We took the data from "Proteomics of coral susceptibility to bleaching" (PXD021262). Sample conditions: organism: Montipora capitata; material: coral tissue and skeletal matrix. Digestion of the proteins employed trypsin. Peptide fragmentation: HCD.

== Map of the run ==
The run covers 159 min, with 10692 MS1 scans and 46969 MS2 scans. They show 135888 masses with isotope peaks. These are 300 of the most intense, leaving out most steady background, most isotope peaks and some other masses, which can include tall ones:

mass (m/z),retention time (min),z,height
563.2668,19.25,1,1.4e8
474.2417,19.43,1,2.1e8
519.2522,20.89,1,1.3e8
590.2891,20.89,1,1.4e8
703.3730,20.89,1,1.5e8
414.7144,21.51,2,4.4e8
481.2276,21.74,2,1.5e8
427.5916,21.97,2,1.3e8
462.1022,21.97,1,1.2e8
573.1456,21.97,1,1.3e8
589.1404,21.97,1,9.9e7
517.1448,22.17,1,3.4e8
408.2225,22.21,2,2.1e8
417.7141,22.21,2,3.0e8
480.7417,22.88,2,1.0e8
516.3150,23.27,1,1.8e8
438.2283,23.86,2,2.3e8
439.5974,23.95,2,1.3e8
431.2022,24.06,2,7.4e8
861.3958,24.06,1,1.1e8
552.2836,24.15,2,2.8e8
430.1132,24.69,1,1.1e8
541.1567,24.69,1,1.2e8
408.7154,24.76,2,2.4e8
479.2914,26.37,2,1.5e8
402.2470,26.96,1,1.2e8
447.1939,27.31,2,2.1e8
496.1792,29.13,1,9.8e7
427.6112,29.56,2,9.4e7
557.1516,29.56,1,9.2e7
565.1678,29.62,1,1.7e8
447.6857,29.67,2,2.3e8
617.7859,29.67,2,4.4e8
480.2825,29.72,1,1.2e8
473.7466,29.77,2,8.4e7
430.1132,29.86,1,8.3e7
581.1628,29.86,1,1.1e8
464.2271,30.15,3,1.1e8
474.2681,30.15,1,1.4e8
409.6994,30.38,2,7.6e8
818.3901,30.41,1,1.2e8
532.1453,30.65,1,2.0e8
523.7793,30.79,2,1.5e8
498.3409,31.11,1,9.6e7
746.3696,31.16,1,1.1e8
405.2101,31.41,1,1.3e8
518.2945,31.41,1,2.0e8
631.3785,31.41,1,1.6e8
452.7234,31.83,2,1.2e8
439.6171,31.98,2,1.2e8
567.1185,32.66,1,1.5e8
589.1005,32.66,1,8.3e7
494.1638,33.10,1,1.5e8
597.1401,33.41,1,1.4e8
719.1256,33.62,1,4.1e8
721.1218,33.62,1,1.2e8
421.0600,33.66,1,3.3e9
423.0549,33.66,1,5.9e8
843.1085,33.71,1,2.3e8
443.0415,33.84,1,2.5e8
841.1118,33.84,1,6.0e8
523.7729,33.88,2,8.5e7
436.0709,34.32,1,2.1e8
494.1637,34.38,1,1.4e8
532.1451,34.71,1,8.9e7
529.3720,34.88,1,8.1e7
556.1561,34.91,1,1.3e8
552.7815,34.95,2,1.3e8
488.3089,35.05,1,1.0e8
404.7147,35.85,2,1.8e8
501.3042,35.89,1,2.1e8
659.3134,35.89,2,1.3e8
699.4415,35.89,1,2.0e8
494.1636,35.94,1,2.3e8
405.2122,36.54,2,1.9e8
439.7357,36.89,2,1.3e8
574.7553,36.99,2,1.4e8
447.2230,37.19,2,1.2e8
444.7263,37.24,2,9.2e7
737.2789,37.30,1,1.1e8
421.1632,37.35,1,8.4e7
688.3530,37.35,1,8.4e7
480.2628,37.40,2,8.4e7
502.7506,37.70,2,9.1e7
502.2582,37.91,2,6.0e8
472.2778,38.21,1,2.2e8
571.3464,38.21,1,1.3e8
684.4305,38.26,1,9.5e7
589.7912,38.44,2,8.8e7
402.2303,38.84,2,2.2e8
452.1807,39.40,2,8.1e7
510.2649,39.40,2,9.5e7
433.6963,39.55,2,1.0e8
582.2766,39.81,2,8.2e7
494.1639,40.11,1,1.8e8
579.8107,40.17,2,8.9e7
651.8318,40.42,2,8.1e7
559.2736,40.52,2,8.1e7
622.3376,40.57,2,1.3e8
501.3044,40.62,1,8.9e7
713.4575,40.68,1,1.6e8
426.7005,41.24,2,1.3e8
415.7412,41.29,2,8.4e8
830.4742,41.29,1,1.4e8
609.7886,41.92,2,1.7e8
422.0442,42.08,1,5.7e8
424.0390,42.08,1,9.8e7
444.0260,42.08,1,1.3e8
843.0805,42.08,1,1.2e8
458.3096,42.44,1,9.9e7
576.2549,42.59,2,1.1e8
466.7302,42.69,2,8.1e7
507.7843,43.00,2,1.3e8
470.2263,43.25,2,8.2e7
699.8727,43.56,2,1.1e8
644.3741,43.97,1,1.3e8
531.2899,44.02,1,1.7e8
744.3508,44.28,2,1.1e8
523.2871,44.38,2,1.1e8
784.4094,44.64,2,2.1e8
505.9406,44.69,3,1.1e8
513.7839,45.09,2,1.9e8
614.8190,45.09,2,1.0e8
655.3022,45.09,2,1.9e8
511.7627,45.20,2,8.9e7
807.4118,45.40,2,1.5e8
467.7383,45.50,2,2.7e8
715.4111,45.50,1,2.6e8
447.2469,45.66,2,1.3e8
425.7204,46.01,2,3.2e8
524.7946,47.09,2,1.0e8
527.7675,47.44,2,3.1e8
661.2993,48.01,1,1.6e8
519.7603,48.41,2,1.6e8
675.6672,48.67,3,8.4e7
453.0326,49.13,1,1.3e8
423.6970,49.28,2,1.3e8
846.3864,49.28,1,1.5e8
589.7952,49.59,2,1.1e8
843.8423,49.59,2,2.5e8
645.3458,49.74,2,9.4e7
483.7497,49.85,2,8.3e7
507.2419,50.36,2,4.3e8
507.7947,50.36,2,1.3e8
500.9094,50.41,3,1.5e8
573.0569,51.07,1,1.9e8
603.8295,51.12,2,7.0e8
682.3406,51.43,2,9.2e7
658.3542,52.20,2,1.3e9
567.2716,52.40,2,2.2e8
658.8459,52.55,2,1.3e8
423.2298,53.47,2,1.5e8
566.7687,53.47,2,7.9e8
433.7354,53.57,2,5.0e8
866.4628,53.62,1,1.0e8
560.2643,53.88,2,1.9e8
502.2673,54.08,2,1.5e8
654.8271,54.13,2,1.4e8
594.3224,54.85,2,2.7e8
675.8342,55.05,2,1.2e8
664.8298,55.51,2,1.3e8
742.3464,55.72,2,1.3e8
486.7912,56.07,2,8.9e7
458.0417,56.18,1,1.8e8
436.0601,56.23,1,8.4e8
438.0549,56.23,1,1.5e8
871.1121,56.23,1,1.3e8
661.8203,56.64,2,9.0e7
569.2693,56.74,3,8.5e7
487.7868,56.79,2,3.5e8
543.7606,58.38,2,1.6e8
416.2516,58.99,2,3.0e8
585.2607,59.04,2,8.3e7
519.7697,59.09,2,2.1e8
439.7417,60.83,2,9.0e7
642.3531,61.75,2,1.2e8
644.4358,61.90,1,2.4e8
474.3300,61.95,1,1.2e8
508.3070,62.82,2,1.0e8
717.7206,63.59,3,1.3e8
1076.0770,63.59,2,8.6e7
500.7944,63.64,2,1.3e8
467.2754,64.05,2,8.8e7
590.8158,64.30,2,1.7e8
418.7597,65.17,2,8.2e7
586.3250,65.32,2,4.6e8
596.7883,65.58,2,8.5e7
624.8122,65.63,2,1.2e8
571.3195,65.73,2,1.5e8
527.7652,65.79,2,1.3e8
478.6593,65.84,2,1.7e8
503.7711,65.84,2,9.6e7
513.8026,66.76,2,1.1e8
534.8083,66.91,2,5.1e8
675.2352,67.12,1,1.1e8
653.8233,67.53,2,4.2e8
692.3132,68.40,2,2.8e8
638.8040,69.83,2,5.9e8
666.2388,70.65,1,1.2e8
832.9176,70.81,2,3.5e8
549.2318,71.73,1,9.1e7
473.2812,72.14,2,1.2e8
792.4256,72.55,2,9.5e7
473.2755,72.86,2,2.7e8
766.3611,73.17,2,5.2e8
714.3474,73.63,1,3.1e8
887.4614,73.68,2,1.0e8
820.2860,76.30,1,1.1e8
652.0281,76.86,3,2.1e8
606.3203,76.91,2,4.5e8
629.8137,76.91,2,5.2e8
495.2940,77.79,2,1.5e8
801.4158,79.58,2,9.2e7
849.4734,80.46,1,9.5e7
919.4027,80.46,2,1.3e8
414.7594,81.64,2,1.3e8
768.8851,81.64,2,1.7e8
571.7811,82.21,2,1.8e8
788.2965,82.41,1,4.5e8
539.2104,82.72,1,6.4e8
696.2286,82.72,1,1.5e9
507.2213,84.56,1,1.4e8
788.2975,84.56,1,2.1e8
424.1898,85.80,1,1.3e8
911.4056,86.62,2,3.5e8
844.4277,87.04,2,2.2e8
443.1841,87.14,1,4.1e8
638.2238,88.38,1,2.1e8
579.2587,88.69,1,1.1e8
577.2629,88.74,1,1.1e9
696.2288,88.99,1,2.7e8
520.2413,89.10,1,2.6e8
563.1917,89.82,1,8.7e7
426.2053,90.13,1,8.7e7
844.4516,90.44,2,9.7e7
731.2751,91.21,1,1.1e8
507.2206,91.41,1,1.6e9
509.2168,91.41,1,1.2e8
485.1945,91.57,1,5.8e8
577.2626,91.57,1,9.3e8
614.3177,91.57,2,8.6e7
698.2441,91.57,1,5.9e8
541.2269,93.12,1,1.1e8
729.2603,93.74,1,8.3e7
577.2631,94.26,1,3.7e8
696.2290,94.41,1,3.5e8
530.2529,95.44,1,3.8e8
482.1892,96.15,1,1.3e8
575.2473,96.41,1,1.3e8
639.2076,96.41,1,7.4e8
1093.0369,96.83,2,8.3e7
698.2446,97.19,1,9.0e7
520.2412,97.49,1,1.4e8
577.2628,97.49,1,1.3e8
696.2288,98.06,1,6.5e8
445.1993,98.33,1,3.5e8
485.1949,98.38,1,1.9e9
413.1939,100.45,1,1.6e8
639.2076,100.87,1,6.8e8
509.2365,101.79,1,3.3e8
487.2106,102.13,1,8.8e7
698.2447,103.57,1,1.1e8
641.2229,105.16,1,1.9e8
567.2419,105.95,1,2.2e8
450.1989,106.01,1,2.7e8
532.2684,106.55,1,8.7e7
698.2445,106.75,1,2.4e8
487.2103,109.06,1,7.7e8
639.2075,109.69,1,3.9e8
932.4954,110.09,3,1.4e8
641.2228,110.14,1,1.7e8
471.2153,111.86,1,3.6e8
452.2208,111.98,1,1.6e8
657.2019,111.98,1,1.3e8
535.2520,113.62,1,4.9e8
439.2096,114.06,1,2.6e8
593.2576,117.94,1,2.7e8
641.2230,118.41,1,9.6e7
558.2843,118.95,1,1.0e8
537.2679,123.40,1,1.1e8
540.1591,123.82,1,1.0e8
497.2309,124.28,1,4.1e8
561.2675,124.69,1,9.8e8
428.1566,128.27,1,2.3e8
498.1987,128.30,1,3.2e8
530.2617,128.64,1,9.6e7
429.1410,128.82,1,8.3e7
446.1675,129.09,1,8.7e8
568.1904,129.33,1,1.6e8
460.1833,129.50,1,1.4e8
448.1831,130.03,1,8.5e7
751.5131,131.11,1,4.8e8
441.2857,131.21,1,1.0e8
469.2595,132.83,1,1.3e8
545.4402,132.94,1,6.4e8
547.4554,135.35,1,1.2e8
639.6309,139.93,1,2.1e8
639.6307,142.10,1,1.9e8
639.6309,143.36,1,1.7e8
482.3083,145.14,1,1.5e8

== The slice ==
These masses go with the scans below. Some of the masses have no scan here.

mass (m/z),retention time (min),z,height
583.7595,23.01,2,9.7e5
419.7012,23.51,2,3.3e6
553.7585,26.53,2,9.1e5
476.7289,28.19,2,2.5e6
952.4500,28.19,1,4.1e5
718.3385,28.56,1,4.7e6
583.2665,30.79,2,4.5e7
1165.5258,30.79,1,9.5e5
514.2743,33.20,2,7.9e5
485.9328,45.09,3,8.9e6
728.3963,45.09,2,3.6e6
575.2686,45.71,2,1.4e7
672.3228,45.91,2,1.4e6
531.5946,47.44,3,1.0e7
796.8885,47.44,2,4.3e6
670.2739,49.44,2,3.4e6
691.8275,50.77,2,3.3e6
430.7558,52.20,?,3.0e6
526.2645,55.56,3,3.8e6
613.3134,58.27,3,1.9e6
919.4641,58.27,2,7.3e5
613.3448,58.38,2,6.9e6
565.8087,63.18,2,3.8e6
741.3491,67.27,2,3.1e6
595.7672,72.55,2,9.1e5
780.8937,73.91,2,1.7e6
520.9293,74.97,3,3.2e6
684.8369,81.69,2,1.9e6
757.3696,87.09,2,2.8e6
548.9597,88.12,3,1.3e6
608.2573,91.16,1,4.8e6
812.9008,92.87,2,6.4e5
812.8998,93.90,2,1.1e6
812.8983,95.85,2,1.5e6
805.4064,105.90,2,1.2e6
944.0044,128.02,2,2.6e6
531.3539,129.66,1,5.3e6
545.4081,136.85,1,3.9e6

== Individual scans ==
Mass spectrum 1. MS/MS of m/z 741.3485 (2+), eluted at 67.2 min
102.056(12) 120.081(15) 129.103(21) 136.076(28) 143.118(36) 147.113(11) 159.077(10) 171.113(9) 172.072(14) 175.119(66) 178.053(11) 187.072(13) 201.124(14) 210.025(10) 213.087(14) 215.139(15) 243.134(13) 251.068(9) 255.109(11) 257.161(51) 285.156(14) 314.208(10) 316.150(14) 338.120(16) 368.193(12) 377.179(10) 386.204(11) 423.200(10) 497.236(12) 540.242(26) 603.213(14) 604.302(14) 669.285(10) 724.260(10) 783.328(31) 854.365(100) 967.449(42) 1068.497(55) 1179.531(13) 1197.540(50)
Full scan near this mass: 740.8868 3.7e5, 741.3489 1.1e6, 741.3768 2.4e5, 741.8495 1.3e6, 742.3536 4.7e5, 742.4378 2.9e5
Fragment assignments: 175.119 [y1 +R], 377.179 [y3 +SD], 540.242 [y4 +Y], 669.285 [y5 +E], 783.328 [y6 +N], 854.365 [y7 +A], 967.449 [y8 +I], 1068.497 [y9 +T], 1197.540 [y10 +E], 172.072 [b3 +GGG], 285.156 [b4 +I], 1179.531 [y10-H2O], 497.236 [b6-H2O], 257.161 [a4], 143.118 [GI-CO internal], 171.113 [GI internal], 215.139 [TI internal], 243.134 [IE internal], 102.056 [immonium E], 136.076 [immonium Y]
What it could be:
#1 GGGIETIANEYSDR - 99%

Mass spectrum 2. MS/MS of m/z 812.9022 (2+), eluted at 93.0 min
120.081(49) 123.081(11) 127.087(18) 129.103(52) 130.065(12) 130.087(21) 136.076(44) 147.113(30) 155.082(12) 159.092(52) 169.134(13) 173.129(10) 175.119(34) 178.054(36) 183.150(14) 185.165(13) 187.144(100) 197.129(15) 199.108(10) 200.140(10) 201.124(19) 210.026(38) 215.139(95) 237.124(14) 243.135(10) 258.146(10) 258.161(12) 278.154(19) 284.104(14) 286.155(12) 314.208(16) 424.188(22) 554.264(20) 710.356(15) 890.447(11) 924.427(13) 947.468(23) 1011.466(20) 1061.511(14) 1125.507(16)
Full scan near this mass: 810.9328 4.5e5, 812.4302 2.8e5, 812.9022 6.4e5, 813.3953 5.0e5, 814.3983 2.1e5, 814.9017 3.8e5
Fragment assignments: 147.113 [y1 +K], 278.154 [y2 +M], 554.264 [y4 +FE], 710.356 [y6 +GV], 1011.466 [y9 +GPM[Oxidation]], 1125.507 [y10 +N], 215.139 [b2 +TI], 314.208 [b3 +V], 129.103 [y1-H2O], 130.087 [y1-NH3], 890.447 [y8-CH4SO], 947.468 [y9-CH4SO], 1061.511 [y10-CH4SO], 197.129 [b2-H2O], 187.144 [a2], 127.087 [GP-CO internal], 155.082 [GP internal], 258.161 [VW-CO internal], 286.155 [VW internal], 120.081 [immonium F], 159.092 [immonium W]
What it could be:
#1 TIVWNGPM[Oxidation]GVFEMK - 99%

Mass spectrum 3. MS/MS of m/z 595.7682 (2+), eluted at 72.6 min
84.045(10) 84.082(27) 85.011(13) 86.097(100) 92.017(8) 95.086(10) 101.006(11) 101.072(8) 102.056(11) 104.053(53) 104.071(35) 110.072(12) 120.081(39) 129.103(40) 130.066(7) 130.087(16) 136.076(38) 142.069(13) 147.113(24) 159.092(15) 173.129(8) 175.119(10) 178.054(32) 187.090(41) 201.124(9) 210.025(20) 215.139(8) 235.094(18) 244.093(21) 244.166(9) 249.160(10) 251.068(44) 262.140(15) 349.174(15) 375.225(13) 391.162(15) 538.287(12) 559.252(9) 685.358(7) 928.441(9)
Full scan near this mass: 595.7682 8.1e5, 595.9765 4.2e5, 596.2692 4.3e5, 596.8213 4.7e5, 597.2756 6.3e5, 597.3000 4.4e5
Fragment assignments: 147.113 [y1 +K], 262.140 [y2 +D], 375.225 [y3 +L], 538.287 [y4 +Y], 685.358 [y5 +F], 928.441 [y7 +DQ], 129.103 [y1-H2O], 130.087 [y1-NH3], 235.094 [a2], 244.093 [DQ internal], 391.162 [DQF internal], 84.045 [immonium Q-NH3], 84.082 [immonium K-NH3], 86.097 [immonium L/I], 101.072 [immonium Q], 104.053 [immonium M], 120.081 [immonium F], 136.076 [immonium Y]
What it could be:
#1 MMDQFYLDK - 99%

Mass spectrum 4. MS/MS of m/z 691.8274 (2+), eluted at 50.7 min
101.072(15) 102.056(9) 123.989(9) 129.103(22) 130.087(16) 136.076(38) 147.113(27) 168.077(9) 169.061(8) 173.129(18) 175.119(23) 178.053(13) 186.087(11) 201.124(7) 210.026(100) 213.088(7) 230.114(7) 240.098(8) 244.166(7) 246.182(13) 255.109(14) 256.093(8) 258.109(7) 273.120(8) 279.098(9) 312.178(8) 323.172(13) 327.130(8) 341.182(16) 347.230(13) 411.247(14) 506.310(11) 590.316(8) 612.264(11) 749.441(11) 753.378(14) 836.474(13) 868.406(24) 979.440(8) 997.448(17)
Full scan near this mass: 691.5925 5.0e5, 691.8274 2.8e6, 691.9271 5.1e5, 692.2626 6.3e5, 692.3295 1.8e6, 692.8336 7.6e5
Fragment assignments: 147.113 [y1 +K], 246.182 [y2 +V], 347.230 [y3 +T], 590.316 [y5 +NE], 753.378 [y6 +Y], 868.406 [y7 +D], 997.448 [y8 +E], 186.087 [b2 +QG], 273.120 [b3 +S], 129.103 [y1-H2O], 130.087 [y1-NH3], 979.440 [y8-H2O], 168.077 [b2-H2O], 169.061 [b2-NH3], 255.109 [b3-H2O], 256.093 [b3-NH3], 612.264 [b6-H2O], 101.072 [a1], 173.129 [SL-CO internal], 201.124 [SL internal], 279.098 [DY internal], 102.056 [immonium E], 136.076 [immonium Y]
What it could be:
#1 QGSLEDYNETVK - 99%

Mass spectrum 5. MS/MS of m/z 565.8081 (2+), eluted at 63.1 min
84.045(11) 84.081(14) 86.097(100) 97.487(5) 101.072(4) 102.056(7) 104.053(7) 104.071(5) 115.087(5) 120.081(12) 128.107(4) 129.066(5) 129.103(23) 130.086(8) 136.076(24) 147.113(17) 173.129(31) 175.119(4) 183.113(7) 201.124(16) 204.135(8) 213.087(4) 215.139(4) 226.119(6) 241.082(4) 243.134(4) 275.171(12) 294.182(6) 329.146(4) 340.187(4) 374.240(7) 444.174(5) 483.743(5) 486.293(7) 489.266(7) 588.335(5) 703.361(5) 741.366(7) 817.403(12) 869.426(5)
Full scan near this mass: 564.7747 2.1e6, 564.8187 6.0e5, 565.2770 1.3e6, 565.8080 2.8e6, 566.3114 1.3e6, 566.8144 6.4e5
Fragment assignments: 147.113 [y1 +K], 204.135 [y2 +G], 275.171 [y3 +A], 374.240 [y4 +V], 489.266 [y5 +D], 588.335 [y6 +V], 703.361 [y7 +D], 817.403 [y8 +N], 201.124 [b2 +LS], 129.103 [y1-H2O], 130.086 [y1-NH3], 183.113 [b2-H2O], 173.129 [a2], 101.072 [AG-CO internal], 129.066 [AG internal], 329.146 [NDV internal], 444.174 [NDVD internal], 84.081 [immonium K-NH3], 86.097 [immonium L/I]
What it could be:
#1 LSINDVDVAGK - 99%

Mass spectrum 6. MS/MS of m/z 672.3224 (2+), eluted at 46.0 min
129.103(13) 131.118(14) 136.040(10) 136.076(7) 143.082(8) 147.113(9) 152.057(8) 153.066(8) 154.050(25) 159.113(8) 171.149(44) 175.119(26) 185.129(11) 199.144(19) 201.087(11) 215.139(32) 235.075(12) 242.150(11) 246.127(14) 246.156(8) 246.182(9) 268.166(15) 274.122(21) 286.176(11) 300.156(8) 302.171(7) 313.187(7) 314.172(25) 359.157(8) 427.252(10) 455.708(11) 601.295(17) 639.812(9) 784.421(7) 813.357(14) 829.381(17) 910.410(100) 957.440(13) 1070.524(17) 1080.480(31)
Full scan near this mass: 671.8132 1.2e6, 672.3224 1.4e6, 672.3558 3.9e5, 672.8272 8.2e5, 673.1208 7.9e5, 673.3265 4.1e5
Fragment assignments: 175.119 [y1 +R], 246.156 [y2 +A], 601.295 [y5 +PEE], 829.381 [y7 +NN], 957.440 [y8 +Q], 1070.524 [y9 +I], 274.122 [b2 +IC[Carbamidomethyl]], 1080.480 [b9-H2O], 246.127 [a2]
What it could be:
#1 IC[Carbamidomethyl]IQNNPEEAR - 99%

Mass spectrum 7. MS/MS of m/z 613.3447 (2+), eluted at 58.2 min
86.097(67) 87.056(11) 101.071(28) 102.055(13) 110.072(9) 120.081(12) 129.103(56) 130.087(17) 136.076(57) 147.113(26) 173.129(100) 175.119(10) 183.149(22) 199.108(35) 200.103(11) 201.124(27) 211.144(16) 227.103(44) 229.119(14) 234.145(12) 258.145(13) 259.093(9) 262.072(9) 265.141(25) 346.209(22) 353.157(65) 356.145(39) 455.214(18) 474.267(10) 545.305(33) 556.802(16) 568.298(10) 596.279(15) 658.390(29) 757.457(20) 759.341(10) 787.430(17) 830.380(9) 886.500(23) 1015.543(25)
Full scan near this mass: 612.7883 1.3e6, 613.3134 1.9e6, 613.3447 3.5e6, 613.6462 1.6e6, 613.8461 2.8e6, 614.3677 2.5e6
Fragment assignments: 147.113 [y1 +K], 346.209 [y3 +AQ], 474.267 [y4 +Q], 545.305 [y5 +A], 658.390 [y6 +L], 757.457 [y7 +V], 886.500 [y8 +E], 1015.543 [y9 +E], 556.802 [y10^2 +P], 211.144 [b2 +IP], 568.298 [b5 +EEV], 129.103 [y1-H2O], 130.087 [y1-NH3], 258.145 [y2-NH3], 183.149 [a2], 356.145 [PEE internal], 455.214 [PEEV internal], 86.097 [immonium L/I], 101.071 [immonium Q], 102.055 [immonium E]
What it could be:
#1 IPEEVLAQAQK - 99%

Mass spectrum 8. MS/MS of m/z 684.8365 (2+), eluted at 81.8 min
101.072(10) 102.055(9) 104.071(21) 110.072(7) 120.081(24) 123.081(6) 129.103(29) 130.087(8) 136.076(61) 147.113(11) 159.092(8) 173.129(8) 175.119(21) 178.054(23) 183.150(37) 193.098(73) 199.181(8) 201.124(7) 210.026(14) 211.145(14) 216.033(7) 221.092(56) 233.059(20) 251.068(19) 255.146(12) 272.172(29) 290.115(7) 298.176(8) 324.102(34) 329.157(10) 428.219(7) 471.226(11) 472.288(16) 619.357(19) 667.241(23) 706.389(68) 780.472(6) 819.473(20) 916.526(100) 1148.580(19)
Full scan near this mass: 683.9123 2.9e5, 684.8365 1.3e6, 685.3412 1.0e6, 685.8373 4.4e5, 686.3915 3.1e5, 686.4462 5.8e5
Fragment assignments: 175.119 [y1 +R], 272.172 [y2 +P], 472.288 [y4 +TV], 619.357 [y5 +F], 706.389 [y6 +S], 819.473 [y7 +I], 916.526 [y8 +P], 1148.580 [y10 +CE], 221.092 [b2 +GY], 324.102 [b3 +C], 255.146 [y2-NH3], 193.098 [a2], 173.129 [IS-CO internal], 183.150 [PI-CO internal], 201.124 [IS internal], 211.145 [PI internal], 233.059 [CE internal], 298.176 [PIS internal], 102.055 [immonium E], 120.081 [immonium F], 136.076 [immonium Y]
What it could be:
#1 GYCEPISFTVPR - 99%

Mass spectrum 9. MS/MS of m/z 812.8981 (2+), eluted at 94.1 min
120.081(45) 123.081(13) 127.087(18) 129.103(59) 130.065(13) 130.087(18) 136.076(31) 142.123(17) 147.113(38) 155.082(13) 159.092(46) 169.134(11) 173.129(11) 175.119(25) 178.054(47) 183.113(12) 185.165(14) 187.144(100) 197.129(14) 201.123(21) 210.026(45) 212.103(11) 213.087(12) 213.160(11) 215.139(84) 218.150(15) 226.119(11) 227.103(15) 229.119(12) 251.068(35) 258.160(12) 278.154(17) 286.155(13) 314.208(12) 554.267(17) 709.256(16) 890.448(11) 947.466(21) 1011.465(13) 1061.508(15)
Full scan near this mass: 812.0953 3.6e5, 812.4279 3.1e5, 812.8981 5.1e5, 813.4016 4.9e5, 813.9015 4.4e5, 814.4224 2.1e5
Same precursor as scan 2. Shared peaks include that scan's b2, b3, y1, y2, y4 and y9.
Fragment assignments: 147.113 [y1 +K], 278.154 [y2 +M], 554.267 [y4 +FE], 1011.465 [y9], 215.139 [b2 +TI], 314.208 [b3 +V], 129.103 [y1-H2O], 130.087 [y1-NH3], 890.448 [y8-CH4SO], 947.466 [y9-CH4SO], 1061.508 [y10-CH4SO], 197.129 [b2-H2O], 187.144 [a2], 127.087 [GP-CO internal], 155.082 [GP internal], 185.165 [IV-CO internal], 213.160 [IV internal], 258.160 [VW-CO internal], 286.155 [VW internal], 120.081 [immonium F], 159.092 [immonium W]
What it could be:
#1 TIVWNGPM[Oxidation]GVFEMK - 90%

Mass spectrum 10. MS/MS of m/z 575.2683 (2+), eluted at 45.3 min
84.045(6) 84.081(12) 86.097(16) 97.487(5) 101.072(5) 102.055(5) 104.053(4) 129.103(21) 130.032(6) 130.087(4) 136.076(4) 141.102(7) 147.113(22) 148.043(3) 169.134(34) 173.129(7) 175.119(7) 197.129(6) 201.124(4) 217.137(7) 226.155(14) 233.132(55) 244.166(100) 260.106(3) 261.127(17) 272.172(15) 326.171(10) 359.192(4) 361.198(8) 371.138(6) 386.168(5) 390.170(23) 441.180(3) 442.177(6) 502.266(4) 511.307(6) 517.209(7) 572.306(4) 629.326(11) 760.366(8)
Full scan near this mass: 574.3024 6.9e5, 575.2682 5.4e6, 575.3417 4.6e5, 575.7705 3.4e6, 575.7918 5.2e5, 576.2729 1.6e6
Fragment assignments: 147.113 [y1 +K], 244.166 [y2 +P], 359.192 [y3 +D], 572.306 [y6 +AAA], 629.326 [y7 +G], 760.366 [y8 +M], 261.127 [b2 +M[Oxidation]I], 390.170 [b3 +E], 129.103 [y1-H2O], 130.087 [y1-NH3], 226.155 [y2-H2O], 197.129 [b2-CH4SO], 326.171 [b3-CH4SO], 233.132 [a2], 260.106 [MGA internal], 84.045 [immonium E-H2O], 84.081 [immonium K-NH3], 86.097 [immonium L/I], 102.055 [immonium E], 104.053 [immonium M]
What it could be:
#1 M[Oxidation]IEMGAAADPK - 99%

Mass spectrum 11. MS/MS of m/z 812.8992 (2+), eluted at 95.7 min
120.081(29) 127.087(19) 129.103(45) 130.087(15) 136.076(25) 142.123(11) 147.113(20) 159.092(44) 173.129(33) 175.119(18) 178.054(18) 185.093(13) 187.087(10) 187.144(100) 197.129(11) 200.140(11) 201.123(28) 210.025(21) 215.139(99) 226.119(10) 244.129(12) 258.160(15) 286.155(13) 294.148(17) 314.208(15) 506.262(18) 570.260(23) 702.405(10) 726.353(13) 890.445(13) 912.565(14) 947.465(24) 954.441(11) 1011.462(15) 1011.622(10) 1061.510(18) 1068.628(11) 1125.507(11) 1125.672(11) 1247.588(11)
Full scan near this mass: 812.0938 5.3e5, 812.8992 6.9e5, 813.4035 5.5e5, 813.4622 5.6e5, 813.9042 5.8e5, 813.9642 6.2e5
Same precursor as scan 9, but 2 min later. A modification may sit on another residue here, which would move the fragments between the two sites. Shared peaks include that scan's b2, b3, y1 and y9.
Fragment assignments: 147.113 [y1 +K], 294.148 [y2 +M[Oxidation]], 570.260 [y4 +FE], 726.353 [y6 +GV], 954.441 [y8 +PM], 1011.462 [y9 +G], 1125.507 [y10 +N], 215.139 [b2 +TI], 314.208 [b3 +V], 129.103 [y1-H2O], 130.087 [y1-NH3], 506.262 [y4-CH4SO], 890.445 [y8-CH4SO], 947.465 [y9-CH4SO], 1061.510 [y10-CH4SO], 1247.588 [y11-CH4SO], 197.129 [b2-H2O], 187.144 [a2], 258.160 [VW-CO internal], 286.155 [VW internal], 120.081 [immonium F], 159.092 [immonium W]
What it could be:
#1 TIVWNGPMGVFEM[Oxidation]K - 99%

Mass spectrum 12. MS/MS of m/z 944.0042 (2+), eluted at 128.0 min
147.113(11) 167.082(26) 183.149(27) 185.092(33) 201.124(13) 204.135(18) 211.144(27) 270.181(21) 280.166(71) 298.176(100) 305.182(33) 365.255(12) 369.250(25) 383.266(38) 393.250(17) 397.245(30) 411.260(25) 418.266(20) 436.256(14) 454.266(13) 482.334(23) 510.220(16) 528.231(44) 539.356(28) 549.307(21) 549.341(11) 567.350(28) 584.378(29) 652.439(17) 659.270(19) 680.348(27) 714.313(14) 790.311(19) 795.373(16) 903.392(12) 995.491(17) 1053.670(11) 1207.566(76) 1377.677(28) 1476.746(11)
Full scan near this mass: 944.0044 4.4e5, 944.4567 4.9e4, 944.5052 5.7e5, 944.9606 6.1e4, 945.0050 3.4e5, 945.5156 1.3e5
Fragment assignments: 147.113 [y1 +K], 204.135 [y2 +G], 305.182 [y3 +T], 418.266 [y4 +L], 549.307 [y5 +M], 680.348 [y6 +M], 795.373 [y7 +D], 995.491 [y9 +SL], 1207.566 [y11 +PD], 1377.677 [y13 +GL], 1476.746 [y14 +V], 211.144 [b2 +LP], 298.176 [b3 +S], 411.260 [b4 +L], 567.350 [b6 +VG], 280.166 [b3-H2O], 393.250 [b4-H2O], 549.341 [b6-H2O], 183.149 [a2], 270.181 [a3], 383.266 [a4], 539.356 [a6], 167.082 [PS-H2O internal], 185.092 [PS internal], 201.124 [SL internal], 397.245 [PSLV internal], 454.266 [PSLVG internal], 528.231 [PDSLD internal], 659.270 [PDSLDM internal]
What it could be:
#1 LPSLVGLPDSLDMMLTGK - 99%

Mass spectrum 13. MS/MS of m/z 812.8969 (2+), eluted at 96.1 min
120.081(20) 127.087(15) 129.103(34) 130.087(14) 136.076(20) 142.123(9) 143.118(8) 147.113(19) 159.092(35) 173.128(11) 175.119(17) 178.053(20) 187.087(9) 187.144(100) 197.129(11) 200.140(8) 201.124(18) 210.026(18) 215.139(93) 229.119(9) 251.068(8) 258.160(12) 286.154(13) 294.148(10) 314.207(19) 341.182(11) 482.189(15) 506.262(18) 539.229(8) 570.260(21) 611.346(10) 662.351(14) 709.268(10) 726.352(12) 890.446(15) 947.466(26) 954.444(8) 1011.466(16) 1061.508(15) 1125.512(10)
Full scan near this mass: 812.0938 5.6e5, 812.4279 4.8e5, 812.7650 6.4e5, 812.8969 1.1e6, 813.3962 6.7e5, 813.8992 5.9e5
Same precursor as scan 9, but 2 min later. A modification may sit on another residue here, which would move the fragments between the two sites. Shared peaks include scan 9's b2, b3, y1 and y9.
Fragment assignments: 147.113 [y1 +K], 294.148 [y2 +M[Oxidation]], 570.260 [y4 +FE], 726.352 [y6 +GV], 954.444 [y8 +PM], 1011.466 [y9 +G], 1125.512 [y10 +N], 215.139 [b2 +TI], 314.207 [b3 +V], 129.103 [y1-H2O], 130.087 [y1-NH3], 506.262 [y4-CH4SO], 662.351 [y6-CH4SO], 890.446 [y8-CH4SO], 947.466 [y9-CH4SO], 1061.508 [y10-CH4SO], 197.129 [b2-H2O], 187.144 [a2], 258.160 [VW-CO internal], 286.154 [VW internal], 120.081 [immonium F], 159.092 [immonium W]
What it could be:
#1 TIVWNGPMGVFEM[Oxidation]K - 99%

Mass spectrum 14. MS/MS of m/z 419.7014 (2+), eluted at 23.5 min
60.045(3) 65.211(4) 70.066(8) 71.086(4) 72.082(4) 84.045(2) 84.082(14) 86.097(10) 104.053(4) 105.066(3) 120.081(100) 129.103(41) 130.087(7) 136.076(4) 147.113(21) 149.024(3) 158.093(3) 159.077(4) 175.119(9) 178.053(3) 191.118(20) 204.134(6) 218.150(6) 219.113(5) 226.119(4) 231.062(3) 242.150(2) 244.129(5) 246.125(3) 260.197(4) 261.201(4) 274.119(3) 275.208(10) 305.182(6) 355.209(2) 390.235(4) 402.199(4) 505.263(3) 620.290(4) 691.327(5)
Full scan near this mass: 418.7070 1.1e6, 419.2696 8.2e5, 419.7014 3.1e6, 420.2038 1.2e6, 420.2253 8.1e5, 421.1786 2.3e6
Fragment assignments: 147.113 [y1 +K], 275.208 [y2 +K], 390.235 [y3 +D], 505.263 [y4 +D], 620.290 [y5 +D], 691.327 [y6 +A], 219.113 [b2 +FA], 129.103 [y1-H2O], 130.087 [y1-NH3], 244.129 [y4-H2O^2], 191.118 [a2], 231.062 [DD internal], 84.082 [immonium K-NH3], 120.081 [immonium F]
What it could be:
#1 FADDDKK - 99%

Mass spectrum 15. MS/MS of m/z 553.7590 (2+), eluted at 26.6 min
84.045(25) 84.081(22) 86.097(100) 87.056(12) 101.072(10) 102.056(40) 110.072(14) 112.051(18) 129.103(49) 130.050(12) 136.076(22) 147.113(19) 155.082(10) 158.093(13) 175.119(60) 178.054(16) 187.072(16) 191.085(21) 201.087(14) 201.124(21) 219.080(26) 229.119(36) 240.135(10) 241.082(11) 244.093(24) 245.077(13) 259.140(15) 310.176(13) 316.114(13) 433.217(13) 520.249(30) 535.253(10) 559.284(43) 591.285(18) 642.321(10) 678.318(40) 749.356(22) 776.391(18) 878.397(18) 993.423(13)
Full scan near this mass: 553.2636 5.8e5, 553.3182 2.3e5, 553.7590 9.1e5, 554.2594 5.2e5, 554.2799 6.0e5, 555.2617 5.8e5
Fragment assignments: 175.119 [y1 +R], 433.217 [y4 +GSN], 520.249 [y5 +S], 591.285 [y6 +A], 678.318 [y7 +S], 749.356 [y8 +A], 878.397 [y9 +E], 993.423 [y10 +D], 229.119 [b2 +ID], 158.093 [y1-NH3], 201.124 [a2], 201.087 [EA internal], 245.077 [DE internal], 316.114 [DEA internal], 84.045 [immonium E-H2O], 86.097 [immonium L/I], 87.056 [immonium N], 102.056 [immonium E]
What it could be:
#1 IDEASASGSNR - 99%

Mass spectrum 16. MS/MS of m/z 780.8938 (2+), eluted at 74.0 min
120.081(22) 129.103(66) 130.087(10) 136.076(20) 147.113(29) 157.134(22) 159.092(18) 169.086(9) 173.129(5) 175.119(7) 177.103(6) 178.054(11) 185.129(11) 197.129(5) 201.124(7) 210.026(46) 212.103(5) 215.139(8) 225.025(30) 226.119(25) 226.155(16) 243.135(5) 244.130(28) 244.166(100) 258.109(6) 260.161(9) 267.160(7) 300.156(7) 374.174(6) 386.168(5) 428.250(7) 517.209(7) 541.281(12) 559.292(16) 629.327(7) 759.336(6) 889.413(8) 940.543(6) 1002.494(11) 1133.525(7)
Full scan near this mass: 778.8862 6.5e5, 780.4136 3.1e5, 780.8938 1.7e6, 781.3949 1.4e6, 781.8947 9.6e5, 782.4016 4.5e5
Relative to scan 10, the neutral mass is about 411.25 Da heavier. Shared peaks include that scan's y1, y2 and y7.
Fragment assignments: 147.113 [y1 +K], 244.166 [y2 +P], 629.327 [y7], 889.413 [y9 +EM], 1002.494 [y10 +I], 1133.525 [y11 +M], 185.129 [b2 +AI], 300.156 [b3 +D], 428.250 [b4 +K], 559.292 [b5 +M], 129.103 [y1-H2O], 130.087 [y1-NH3], 226.155 [y2-H2O], 541.281 [b5-H2O], 157.134 [a2], 258.109 [AAD internal], 374.174 [MIE internal]
What it could be:
#1 AIDKMIEMGAAADPK - 99%

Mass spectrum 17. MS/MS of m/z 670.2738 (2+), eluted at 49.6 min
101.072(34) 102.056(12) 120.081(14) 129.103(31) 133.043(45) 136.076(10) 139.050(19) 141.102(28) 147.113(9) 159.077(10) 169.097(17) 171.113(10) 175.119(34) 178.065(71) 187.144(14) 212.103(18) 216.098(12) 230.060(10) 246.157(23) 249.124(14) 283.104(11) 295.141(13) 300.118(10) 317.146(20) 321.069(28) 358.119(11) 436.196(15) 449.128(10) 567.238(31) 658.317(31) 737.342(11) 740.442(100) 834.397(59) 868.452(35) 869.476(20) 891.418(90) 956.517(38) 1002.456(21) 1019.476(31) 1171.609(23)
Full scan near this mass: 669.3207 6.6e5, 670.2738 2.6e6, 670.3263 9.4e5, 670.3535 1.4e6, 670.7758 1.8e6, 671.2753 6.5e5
Fragment assignments: 175.119 [y1 +R], 436.196 [y3 +TC[Carbamidomethyl]], 567.238 [y4 +M], 737.342 [y6 +GL], 834.397 [y7 +P], 891.418 [y8 +G], 1019.476 [y9 +Q], 321.069 [b2 +C[Carbamidomethyl]C[Carbamidomethyl]], 449.128 [b3 +Q], 1002.456 [y9-NH3], 133.043 [a1], 212.103 [GPG internal], 101.072 [immonium Q]
What it could be:
#1 C[Carbamidomethyl]C[Carbamidomethyl]QGPGLMTC[Carbamidomethyl]R - 99%

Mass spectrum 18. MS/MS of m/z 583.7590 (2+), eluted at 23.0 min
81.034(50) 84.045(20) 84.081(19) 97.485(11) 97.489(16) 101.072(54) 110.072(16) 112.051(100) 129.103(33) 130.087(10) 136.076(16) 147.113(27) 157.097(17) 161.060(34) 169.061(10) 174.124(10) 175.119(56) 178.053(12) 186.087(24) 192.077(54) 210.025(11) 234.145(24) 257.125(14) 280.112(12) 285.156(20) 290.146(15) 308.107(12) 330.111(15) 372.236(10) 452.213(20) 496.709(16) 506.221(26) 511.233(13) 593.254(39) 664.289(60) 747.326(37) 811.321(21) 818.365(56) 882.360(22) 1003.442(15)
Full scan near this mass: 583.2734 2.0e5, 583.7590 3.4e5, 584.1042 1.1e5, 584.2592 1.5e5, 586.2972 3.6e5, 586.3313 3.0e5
Fragment assignments: 175.119 [y1 +R], 290.146 [y2 +D], 506.221 [y4 +SE], 593.254 [y5 +S], 664.289 [y6 +A], 811.321 [y7 +M[Oxidation]], 882.360 [y8 +A], 157.097 [b2 +VG], 285.156 [b3 +Q], 747.326 [y7-CH4SO], 818.365 [y8-CH4SO], 496.709 [y9-H2O^2], 1003.442 [y10-CH4SO], 129.103 [a2], 257.125 [GQA internal], 84.045 [immonium E-H2O], 101.072 [immonium Q]
What it could be:
#1 VGQAM[Oxidation]ASSEDR - 99%

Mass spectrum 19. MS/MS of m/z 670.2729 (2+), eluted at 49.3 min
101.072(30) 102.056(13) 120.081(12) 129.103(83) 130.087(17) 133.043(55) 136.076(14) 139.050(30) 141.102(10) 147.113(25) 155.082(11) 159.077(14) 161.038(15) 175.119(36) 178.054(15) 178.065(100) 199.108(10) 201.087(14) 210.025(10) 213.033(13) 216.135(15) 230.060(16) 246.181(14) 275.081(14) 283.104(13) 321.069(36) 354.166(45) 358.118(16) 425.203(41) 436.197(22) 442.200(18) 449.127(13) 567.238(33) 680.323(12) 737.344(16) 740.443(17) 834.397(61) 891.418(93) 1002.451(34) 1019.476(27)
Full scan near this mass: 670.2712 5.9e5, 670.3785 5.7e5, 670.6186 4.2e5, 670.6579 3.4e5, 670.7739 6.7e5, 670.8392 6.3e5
Same precursor as scan 17 and at about the same time. Shared peaks include that scan's b3, y1, y3, y4, y6, y7, y8 and y9.
Fragment assignments: 175.119 [y1 +R], 436.197 [y3 +TC[Carbamidomethyl]], 567.238 [y4 +M], 680.323 [y5 +L], 737.344 [y6 +G], 834.397 [y7 +P], 891.418 [y8 +G], 1019.476 [y9 +Q], 321.069 [b2 +C[Carbamidomethyl]C[Carbamidomethyl]], 449.127 [b3 +Q], 1002.451 [y9-NH3], 133.043 [a1], 155.082 [GP internal], 101.072 [immonium Q]
What it could be:
#1 C[Carbamidomethyl]C[Carbamidomethyl]QGPGLMTC[Carbamidomethyl]R - 99%

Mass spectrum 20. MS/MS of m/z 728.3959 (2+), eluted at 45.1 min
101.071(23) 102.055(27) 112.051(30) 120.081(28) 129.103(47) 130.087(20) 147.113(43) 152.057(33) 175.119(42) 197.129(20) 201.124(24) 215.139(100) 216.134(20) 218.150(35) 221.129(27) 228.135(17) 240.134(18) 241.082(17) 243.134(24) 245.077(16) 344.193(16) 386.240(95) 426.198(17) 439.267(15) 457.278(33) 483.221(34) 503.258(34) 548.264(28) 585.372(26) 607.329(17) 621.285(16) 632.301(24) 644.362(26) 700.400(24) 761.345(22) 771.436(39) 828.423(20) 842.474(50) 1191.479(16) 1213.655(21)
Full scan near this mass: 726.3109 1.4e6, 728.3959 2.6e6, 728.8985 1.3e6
Fragment assignments: 147.113 [y1 +K], 218.150 [y2 +A], 386.240 [y4 +PA], 457.278 [y5 +A], 585.372 [y6 +K], 700.400 [y7 +D], 771.436 [y8 +A], 842.474 [y9 +A], 1213.655 [y14], 607.329 [y14^2], 243.134 [b2 +EL], 129.103 [y1-H2O], 130.087 [y1-NH3], 201.124 [y2-NH3], 426.198 [b5-H2O], 483.221 [b6-H2O], 102.055 [a1], 215.139 [a2], 228.135 [GGL internal], 240.134 [APA internal]
What it could be:
#1 ELSGGGLAADKAPAAK - 99%

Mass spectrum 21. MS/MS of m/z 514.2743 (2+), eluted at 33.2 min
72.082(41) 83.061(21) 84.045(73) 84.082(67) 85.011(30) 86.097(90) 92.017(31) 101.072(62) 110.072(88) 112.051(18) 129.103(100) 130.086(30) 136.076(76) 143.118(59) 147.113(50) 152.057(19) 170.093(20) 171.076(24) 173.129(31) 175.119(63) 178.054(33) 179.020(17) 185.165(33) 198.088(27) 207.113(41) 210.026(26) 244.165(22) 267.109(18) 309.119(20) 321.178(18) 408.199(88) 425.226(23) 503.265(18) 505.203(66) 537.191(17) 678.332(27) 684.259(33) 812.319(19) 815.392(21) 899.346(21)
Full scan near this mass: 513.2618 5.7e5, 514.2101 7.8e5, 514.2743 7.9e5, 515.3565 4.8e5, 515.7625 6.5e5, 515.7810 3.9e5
Fragment assignments: 147.113 [y1 +K], 321.178 [y3 +SS], 678.332 [y6 +EEV], 815.392 [y7 +H], 408.199 [y7^2], 129.103 [y1-H2O], 130.086 [y1-NH3], 185.165 [a2], 72.082 [immonium V], 84.045 [immonium E-H2O], 84.082 [immonium K-NH3], 86.097 [immonium L/I], 110.072 [immonium H]
What it could be:
#1 LVHEEVSSK - 99%

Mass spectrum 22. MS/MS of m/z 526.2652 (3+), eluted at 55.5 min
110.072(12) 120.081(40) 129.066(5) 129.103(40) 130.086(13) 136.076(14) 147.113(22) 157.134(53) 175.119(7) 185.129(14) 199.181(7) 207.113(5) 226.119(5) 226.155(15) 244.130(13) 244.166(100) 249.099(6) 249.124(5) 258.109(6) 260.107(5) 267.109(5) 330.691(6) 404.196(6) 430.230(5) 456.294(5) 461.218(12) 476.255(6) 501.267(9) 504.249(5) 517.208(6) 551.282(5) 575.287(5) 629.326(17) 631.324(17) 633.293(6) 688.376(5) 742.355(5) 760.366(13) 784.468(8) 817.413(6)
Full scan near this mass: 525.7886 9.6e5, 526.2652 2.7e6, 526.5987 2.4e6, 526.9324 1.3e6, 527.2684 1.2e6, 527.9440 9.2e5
Compared with scan 16, the neutral mass is about 16.00 Da heavier. Shared peaks include scan 16's b2, y1, y2 and y7. Moved by the same mass: scan 16's b5 to 575.287.
Fragment assignments: 147.113 [y1 +K], 244.166 [y2 +P], 430.230 [y4 +AD], 501.267 [y5 +A], 629.326 [y7 +GA], 760.366 [y8 +M], 185.129 [b2 +AI], 575.287 [b5 +DKM[Oxidation]], 688.376 [b6 +I], 817.413 [b7 +E], 129.103 [y1-H2O], 130.086 [y1-NH3], 226.155 [y2-H2O], 742.355 [y8-H2O], 157.134 [a2], 129.066 [GA internal], 244.130 [DK internal], 258.109 [AAD internal], 260.107 [MGA internal], 504.249 [IDKM[Oxidation] internal]
What it could be:
#1 AIDKM[Oxidation]IEMGAAADPK - 99%

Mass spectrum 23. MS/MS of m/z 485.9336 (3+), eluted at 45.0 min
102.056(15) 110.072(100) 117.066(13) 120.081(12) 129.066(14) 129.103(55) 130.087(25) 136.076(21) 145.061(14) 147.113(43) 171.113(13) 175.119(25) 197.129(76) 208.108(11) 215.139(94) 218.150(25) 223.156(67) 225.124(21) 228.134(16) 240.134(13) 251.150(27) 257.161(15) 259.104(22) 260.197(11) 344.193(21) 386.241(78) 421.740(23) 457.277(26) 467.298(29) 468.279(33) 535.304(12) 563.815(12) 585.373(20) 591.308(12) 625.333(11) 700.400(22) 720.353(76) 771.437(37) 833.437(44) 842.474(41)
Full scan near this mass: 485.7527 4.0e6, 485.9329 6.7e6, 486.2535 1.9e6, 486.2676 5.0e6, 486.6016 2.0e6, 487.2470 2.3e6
Same neutral mass as scan 20, in a different charge state and at about the same time. Shared peaks include scan 20's y1, y2, y4, y5, y6, y7, y8 and y9.
Fragment assignments: 147.113 [y1 +K], 218.150 [y2 +A], 386.241 [y4 +PA], 457.277 [y5 +A], 585.373 [y6 +K], 700.400 [y7 +D], 771.437 [y8 +A], 842.474 [y9 +A], 421.740 [y9^2], 535.304 [y12^2 +GGL], 563.815 [y13^2 +G], 129.103 [y1-H2O], 130.087 [y1-NH3], 225.124 [b2-H2O], 102.056 [a1], 215.139 [a2], 228.134 [GGL internal], 240.134 [APA internal], 259.104 [SGGG internal]
What it could be:
#1 ELSGGGLAADKAPAAK - 99%

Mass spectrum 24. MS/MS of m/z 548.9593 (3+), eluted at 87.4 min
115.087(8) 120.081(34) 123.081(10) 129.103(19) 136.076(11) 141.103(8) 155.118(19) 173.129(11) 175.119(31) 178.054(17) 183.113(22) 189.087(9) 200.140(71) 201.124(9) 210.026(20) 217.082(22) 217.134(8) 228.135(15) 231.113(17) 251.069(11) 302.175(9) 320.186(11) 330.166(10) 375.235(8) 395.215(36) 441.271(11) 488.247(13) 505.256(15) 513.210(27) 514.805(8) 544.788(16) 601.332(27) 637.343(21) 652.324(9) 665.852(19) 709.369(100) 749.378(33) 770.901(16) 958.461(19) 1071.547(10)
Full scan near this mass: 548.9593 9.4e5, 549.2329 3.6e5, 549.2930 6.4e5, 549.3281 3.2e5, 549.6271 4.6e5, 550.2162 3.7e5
Fragment assignments: 175.119 [y1 +R], 395.215 [y6^2], 488.247 [y8^2 +AD], 544.788 [y9^2 +L], 601.332 [y10^2 +I], 665.852 [y11^2 +E], 709.369 [y12^2 +S], 228.135 [b2 +NL], 958.461 [y8-NH3], 1071.547 [y9-NH3], 200.140 [a2], 173.129 [LS-CO internal], 183.113 [LS-H2O internal], 189.087 [SE-CO internal], 201.124 [LS internal], 217.082 [SE internal], 330.166 [LSE internal]
What it could be:
#1 NLSEILADREE[Methyl]VSR - 25%
#2 NLSEILADRE[Methyl]EVSR - 25%
#3 NLSEILADR[Methyl]EEVSR - 15%
#4 NLSEILAD[Methyl]REEVSR - 5%

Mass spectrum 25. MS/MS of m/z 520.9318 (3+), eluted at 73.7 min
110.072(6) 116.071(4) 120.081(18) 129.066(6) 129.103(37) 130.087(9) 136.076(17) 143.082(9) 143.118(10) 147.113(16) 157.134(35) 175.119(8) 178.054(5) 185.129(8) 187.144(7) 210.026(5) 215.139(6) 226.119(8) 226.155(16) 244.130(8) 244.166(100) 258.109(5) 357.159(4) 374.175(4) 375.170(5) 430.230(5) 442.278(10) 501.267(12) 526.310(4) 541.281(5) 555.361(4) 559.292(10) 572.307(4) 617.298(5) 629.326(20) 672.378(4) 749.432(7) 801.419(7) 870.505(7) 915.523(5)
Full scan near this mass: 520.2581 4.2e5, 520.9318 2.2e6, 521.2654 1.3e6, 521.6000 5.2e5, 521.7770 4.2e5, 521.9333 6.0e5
Same neutral mass as scan 16, at another charge and at about the same time. Recurring here: scan 16's b2, b5, y1, y2 and y7.
Fragment assignments: 147.113 [y1 +K], 244.166 [y2 +P], 430.230 [y4 +AD], 501.267 [y5 +A], 572.307 [y6 +A], 629.326 [y7 +G], 185.129 [b2 +AI], 559.292 [b5 +DKM], 672.378 [b6 +I], 801.419 [b7 +E], 129.103 [y1-H2O], 130.087 [y1-NH3], 226.155 [y2-H2O], 541.281 [b5-H2O], 157.134 [a2], 129.066 [GA internal], 143.082 [AA internal], 244.130 [DK internal], 258.109 [AAD internal], 374.175 [MIE internal], 375.170 [DKM internal]
What it could be:
#1 AIDKMIEMGAAADPK - 99%

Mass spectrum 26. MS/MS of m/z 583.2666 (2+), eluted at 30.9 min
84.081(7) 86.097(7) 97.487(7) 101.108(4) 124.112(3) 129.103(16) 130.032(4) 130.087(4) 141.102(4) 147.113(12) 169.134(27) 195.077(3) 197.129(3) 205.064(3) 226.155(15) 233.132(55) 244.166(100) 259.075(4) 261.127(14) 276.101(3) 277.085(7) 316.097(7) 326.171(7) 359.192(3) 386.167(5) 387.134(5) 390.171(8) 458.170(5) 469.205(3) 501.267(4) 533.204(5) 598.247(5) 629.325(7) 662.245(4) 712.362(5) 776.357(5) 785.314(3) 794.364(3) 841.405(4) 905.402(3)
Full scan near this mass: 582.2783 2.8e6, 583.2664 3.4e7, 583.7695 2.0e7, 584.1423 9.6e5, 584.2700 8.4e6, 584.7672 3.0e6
Compared with scan 10, the neutral mass is about 16.00 Da heavier. Shared peaks include scan 10's b2, b3, y1, y2, y3 and y7. Shifted by that mass: that scan's y8 to 776.357.
Fragment assignments: 147.113 [y1 +K], 244.166 [y2 +P], 359.192 [y3 +D], 501.267 [y5 +AA], 629.325 [y7 +GA], 776.357 [y8 +M[Oxidation]], 905.402 [y9 +E], 261.127 [b2 +M[Oxidation]I], 390.171 [b3 +E], 129.103 [y1-H2O], 130.087 [y1-NH3], 226.155 [y2-H2O], 712.362 [y8-CH4SO], 841.405 [y9-CH4SO], 197.129 [b2-CH4SO], 326.171 [b3-CH4SO], 233.132 [a2], 205.064 [M[Oxidation]G internal], 259.075 [EM[Oxidation]-H2O internal], 276.101 [M[Oxidation]GA internal], 277.085 [EM[Oxidation] internal], 84.081 [immonium K-NH3], 86.097 [immonium L/I], 101.108 [immonium K]
What it could be:
#1 M[Oxidation]IEM[Oxidation]GAAADPK - 99%

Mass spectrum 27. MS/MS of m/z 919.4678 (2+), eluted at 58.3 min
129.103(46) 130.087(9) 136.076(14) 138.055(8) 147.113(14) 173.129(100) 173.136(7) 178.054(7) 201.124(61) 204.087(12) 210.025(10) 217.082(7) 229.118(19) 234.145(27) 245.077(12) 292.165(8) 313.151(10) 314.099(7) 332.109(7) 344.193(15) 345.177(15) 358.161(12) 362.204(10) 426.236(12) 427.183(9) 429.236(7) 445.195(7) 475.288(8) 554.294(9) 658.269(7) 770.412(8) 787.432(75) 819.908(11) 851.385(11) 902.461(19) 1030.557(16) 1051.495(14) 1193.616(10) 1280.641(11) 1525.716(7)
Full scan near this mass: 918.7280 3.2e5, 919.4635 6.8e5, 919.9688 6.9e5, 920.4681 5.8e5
Fragment assignments: 147.113 [y1 +K], 234.145 [y2 +S], 362.204 [y3 +Q], 475.288 [y4 +L], 787.432 [y7 +PTN], 902.461 [y8 +D], 1030.557 [y9 +K], 1193.616 [y10 +Y], 1280.641 [y11 +S], 201.124 [b2 +TV], 429.236 [b4 +LD], 1051.495 [b9], 129.103 [y1-H2O], 130.087 [y1-NH3], 344.193 [y3-H2O], 345.177 [y3-NH3], 770.412 [y7-NH3], 173.129 [a2], 217.082 [ES internal], 229.118 [LD internal], 245.077 [DE internal], 292.165 [YK internal], 313.151 [PTN internal], 314.099 [DES-H2O internal], 332.109 [DES internal], 358.161 [LDE internal], 426.236 [PTNL internal], 445.195 [LDES internal], 554.294 [PTNLQ internal], 136.076 [immonium Y]
What it could be:
#1 TVLDESYKDPTNLQSK - 99%

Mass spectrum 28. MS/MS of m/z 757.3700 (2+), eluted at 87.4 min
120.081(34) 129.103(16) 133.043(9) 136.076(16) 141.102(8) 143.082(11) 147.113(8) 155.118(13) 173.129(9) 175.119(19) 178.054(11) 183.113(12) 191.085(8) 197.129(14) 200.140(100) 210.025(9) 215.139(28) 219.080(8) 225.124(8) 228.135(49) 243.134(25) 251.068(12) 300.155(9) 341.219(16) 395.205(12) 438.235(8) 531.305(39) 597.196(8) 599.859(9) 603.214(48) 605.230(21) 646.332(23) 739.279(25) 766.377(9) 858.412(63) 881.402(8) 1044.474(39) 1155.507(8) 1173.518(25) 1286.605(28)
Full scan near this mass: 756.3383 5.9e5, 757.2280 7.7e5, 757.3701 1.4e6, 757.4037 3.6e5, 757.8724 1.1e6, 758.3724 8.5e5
Fragment assignments: 175.119 [y1 +R], 531.305 [y4 +WLG], 646.332 [y5 +D], 858.412 [y7 +PD], 1044.474 [y9 +GE], 1173.518 [y10 +E], 1286.605 [y11 +L], 228.135 [b2 +NI], 341.219 [b3 +L], 1155.507 [y10-H2O], 200.140 [a2], 215.139 [LE-CO internal], 225.124 [LE-H2O internal], 243.134 [LE internal], 300.155 [LEG internal]
What it could be:
#1 NILEGEPDDWLGR - 99%

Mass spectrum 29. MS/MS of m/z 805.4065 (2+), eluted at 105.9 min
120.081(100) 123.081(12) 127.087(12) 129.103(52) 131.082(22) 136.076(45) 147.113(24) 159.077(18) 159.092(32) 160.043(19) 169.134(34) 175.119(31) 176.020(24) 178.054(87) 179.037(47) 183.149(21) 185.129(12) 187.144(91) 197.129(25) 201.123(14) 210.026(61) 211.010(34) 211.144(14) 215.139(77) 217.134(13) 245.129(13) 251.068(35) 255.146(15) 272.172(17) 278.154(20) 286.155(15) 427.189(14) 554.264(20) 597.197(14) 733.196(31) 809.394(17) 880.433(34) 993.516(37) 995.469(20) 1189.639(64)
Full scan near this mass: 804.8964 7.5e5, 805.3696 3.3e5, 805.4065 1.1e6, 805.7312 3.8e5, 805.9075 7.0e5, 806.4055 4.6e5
Fragment assignments: 147.113 [y1 +K], 278.154 [y2 +M], 554.264 [y4 +FE], 995.469 [y9], 215.139 [b2 +TI], 129.103 [y1-H2O], 197.129 [b2-H2O], 187.144 [a2], 120.081 [immonium F], 159.092 [immonium W]
What it could be:
#1 TIVWNGPMGVFEMK via the M+1 peak - 75%

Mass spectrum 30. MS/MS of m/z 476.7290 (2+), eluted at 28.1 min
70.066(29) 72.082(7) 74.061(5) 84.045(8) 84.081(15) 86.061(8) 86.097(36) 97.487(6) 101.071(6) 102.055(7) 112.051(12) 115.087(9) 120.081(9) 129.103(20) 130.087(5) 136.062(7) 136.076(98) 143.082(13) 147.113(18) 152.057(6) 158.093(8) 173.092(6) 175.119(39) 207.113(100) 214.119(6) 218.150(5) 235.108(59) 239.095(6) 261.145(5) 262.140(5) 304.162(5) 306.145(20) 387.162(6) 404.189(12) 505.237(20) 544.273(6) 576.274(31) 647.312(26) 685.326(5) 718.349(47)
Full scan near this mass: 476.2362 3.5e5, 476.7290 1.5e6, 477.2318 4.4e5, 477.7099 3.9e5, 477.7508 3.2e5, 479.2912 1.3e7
Fragment assignments: 175.119 [y1 +R], 404.189 [y4 +GGD], 505.237 [y5 +T], 576.274 [y6 +A], 647.312 [y7 +A], 718.349 [y8 +A], 235.108 [b2 +AY], 306.145 [b3 +A], 158.093 [y1-NH3], 387.162 [y4-NH3], 207.113 [a2], 115.087 [AA-CO internal], 143.082 [AA internal], 173.092 [AT internal], 214.119 [AAA internal], 74.061 [immonium T], 136.076 [immonium Y]
What it could be:
#1 AYAAATGGDR - 99%

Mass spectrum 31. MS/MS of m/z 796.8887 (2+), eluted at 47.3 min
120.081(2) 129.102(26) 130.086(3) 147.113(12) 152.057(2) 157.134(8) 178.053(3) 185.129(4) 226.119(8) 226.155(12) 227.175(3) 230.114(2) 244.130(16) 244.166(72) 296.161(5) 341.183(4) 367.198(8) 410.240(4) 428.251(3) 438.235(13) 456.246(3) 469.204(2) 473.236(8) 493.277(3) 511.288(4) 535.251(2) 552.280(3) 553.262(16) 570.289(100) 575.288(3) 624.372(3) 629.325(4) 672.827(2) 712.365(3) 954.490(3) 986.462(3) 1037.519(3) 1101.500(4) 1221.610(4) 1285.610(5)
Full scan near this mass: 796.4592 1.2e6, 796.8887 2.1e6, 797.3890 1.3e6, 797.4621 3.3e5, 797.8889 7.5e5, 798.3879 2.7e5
Compared with scan 22, this peptide measures about 15.99 Da heavier. Shared peaks include scan 22's b2, b5, y1, y2 and y7.
Fragment assignments: 147.113 [y1 +K], 244.166 [y2 +P], 629.325 [y7], 185.129 [b2 +AI], 428.251 [b4 +DK], 575.288 [b5 +M[Oxidation]], 129.102 [y1-H2O], 130.086 [y1-NH3], 226.155 [y2-H2O], 341.183 [y3-H2O], 712.365 [y8-CH4SO], 954.490 [y10-CH4SO], 410.240 [b4-H2O], 511.288 [b5-CH4SO], 624.372 [b6-CH4SO], 1285.610 [b13-CH4SO], 157.134 [a2]
What it could be:
#1 AIDKM[Oxidation]IEM[Oxidation]GAAADPK - 90%

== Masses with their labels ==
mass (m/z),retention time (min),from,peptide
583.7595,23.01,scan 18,VGQAM[Oxidation]ASSEDR
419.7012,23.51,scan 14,FADDDKK
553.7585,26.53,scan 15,IDEASASGSNR
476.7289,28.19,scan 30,AYAAATGGDR
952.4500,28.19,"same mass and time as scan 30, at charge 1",AYAAATGGDR
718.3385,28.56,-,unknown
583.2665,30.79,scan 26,M[Oxidation]IEM[Oxidation]GAAADPK
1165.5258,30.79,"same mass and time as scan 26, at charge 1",M[Oxidation]IEM[Oxidation]GAAADPK
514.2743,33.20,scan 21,LVHEEVSSK
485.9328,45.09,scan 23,ELSGGGLAADKAPAAK
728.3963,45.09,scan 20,ELSGGGLAADKAPAAK
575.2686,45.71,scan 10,M[Oxidation]IEMGAAADPK
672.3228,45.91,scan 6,IC[Carbamidomethyl]IQNNPEEAR
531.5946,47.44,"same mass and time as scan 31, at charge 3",AIDKM[Oxidation]IEM[Oxidation]GAAADPK
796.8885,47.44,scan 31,AIDKM[Oxidation]IEM[Oxidation]GAAADPK
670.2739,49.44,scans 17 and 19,C[Carbamidomethyl]C[Carbamidomethyl]QGPGLMTC[Carbamidomethyl]R
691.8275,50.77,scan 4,QGSLEDYNETVK
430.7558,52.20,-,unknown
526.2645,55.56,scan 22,AIDKM[Oxidation]IEMGAAADPK
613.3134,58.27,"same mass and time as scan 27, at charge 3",TVLDESYKDPTNLQSK
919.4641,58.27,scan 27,TVLDESYKDPTNLQSK
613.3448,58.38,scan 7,IPEEVLAQAQK
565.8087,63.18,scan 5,LSINDVDVAGK
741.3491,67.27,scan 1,GGGIETIANEYSDR
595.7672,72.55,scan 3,MMDQFYLDK
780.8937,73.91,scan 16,AIDKMIEMGAAADPK
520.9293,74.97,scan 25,AIDKMIEMGAAADPK
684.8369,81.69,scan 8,GYCEPISFTVPR
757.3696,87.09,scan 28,NILEGEPDDWLGR
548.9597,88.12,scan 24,NLSEILADREE[Methyl]VSR (only a guess)
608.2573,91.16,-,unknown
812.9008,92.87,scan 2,TIVWNGPM[Oxidation]GVFEMK
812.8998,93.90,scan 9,TIVWNGPM[Oxidation]GVFEMK
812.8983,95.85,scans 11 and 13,TIVWNGPMGVFEM[Oxidation]K
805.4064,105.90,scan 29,TIVWNGPMGVFEMK via the M+1 peak (uncertain)
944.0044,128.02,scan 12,LPSLVGLPDSLDMMLTGK
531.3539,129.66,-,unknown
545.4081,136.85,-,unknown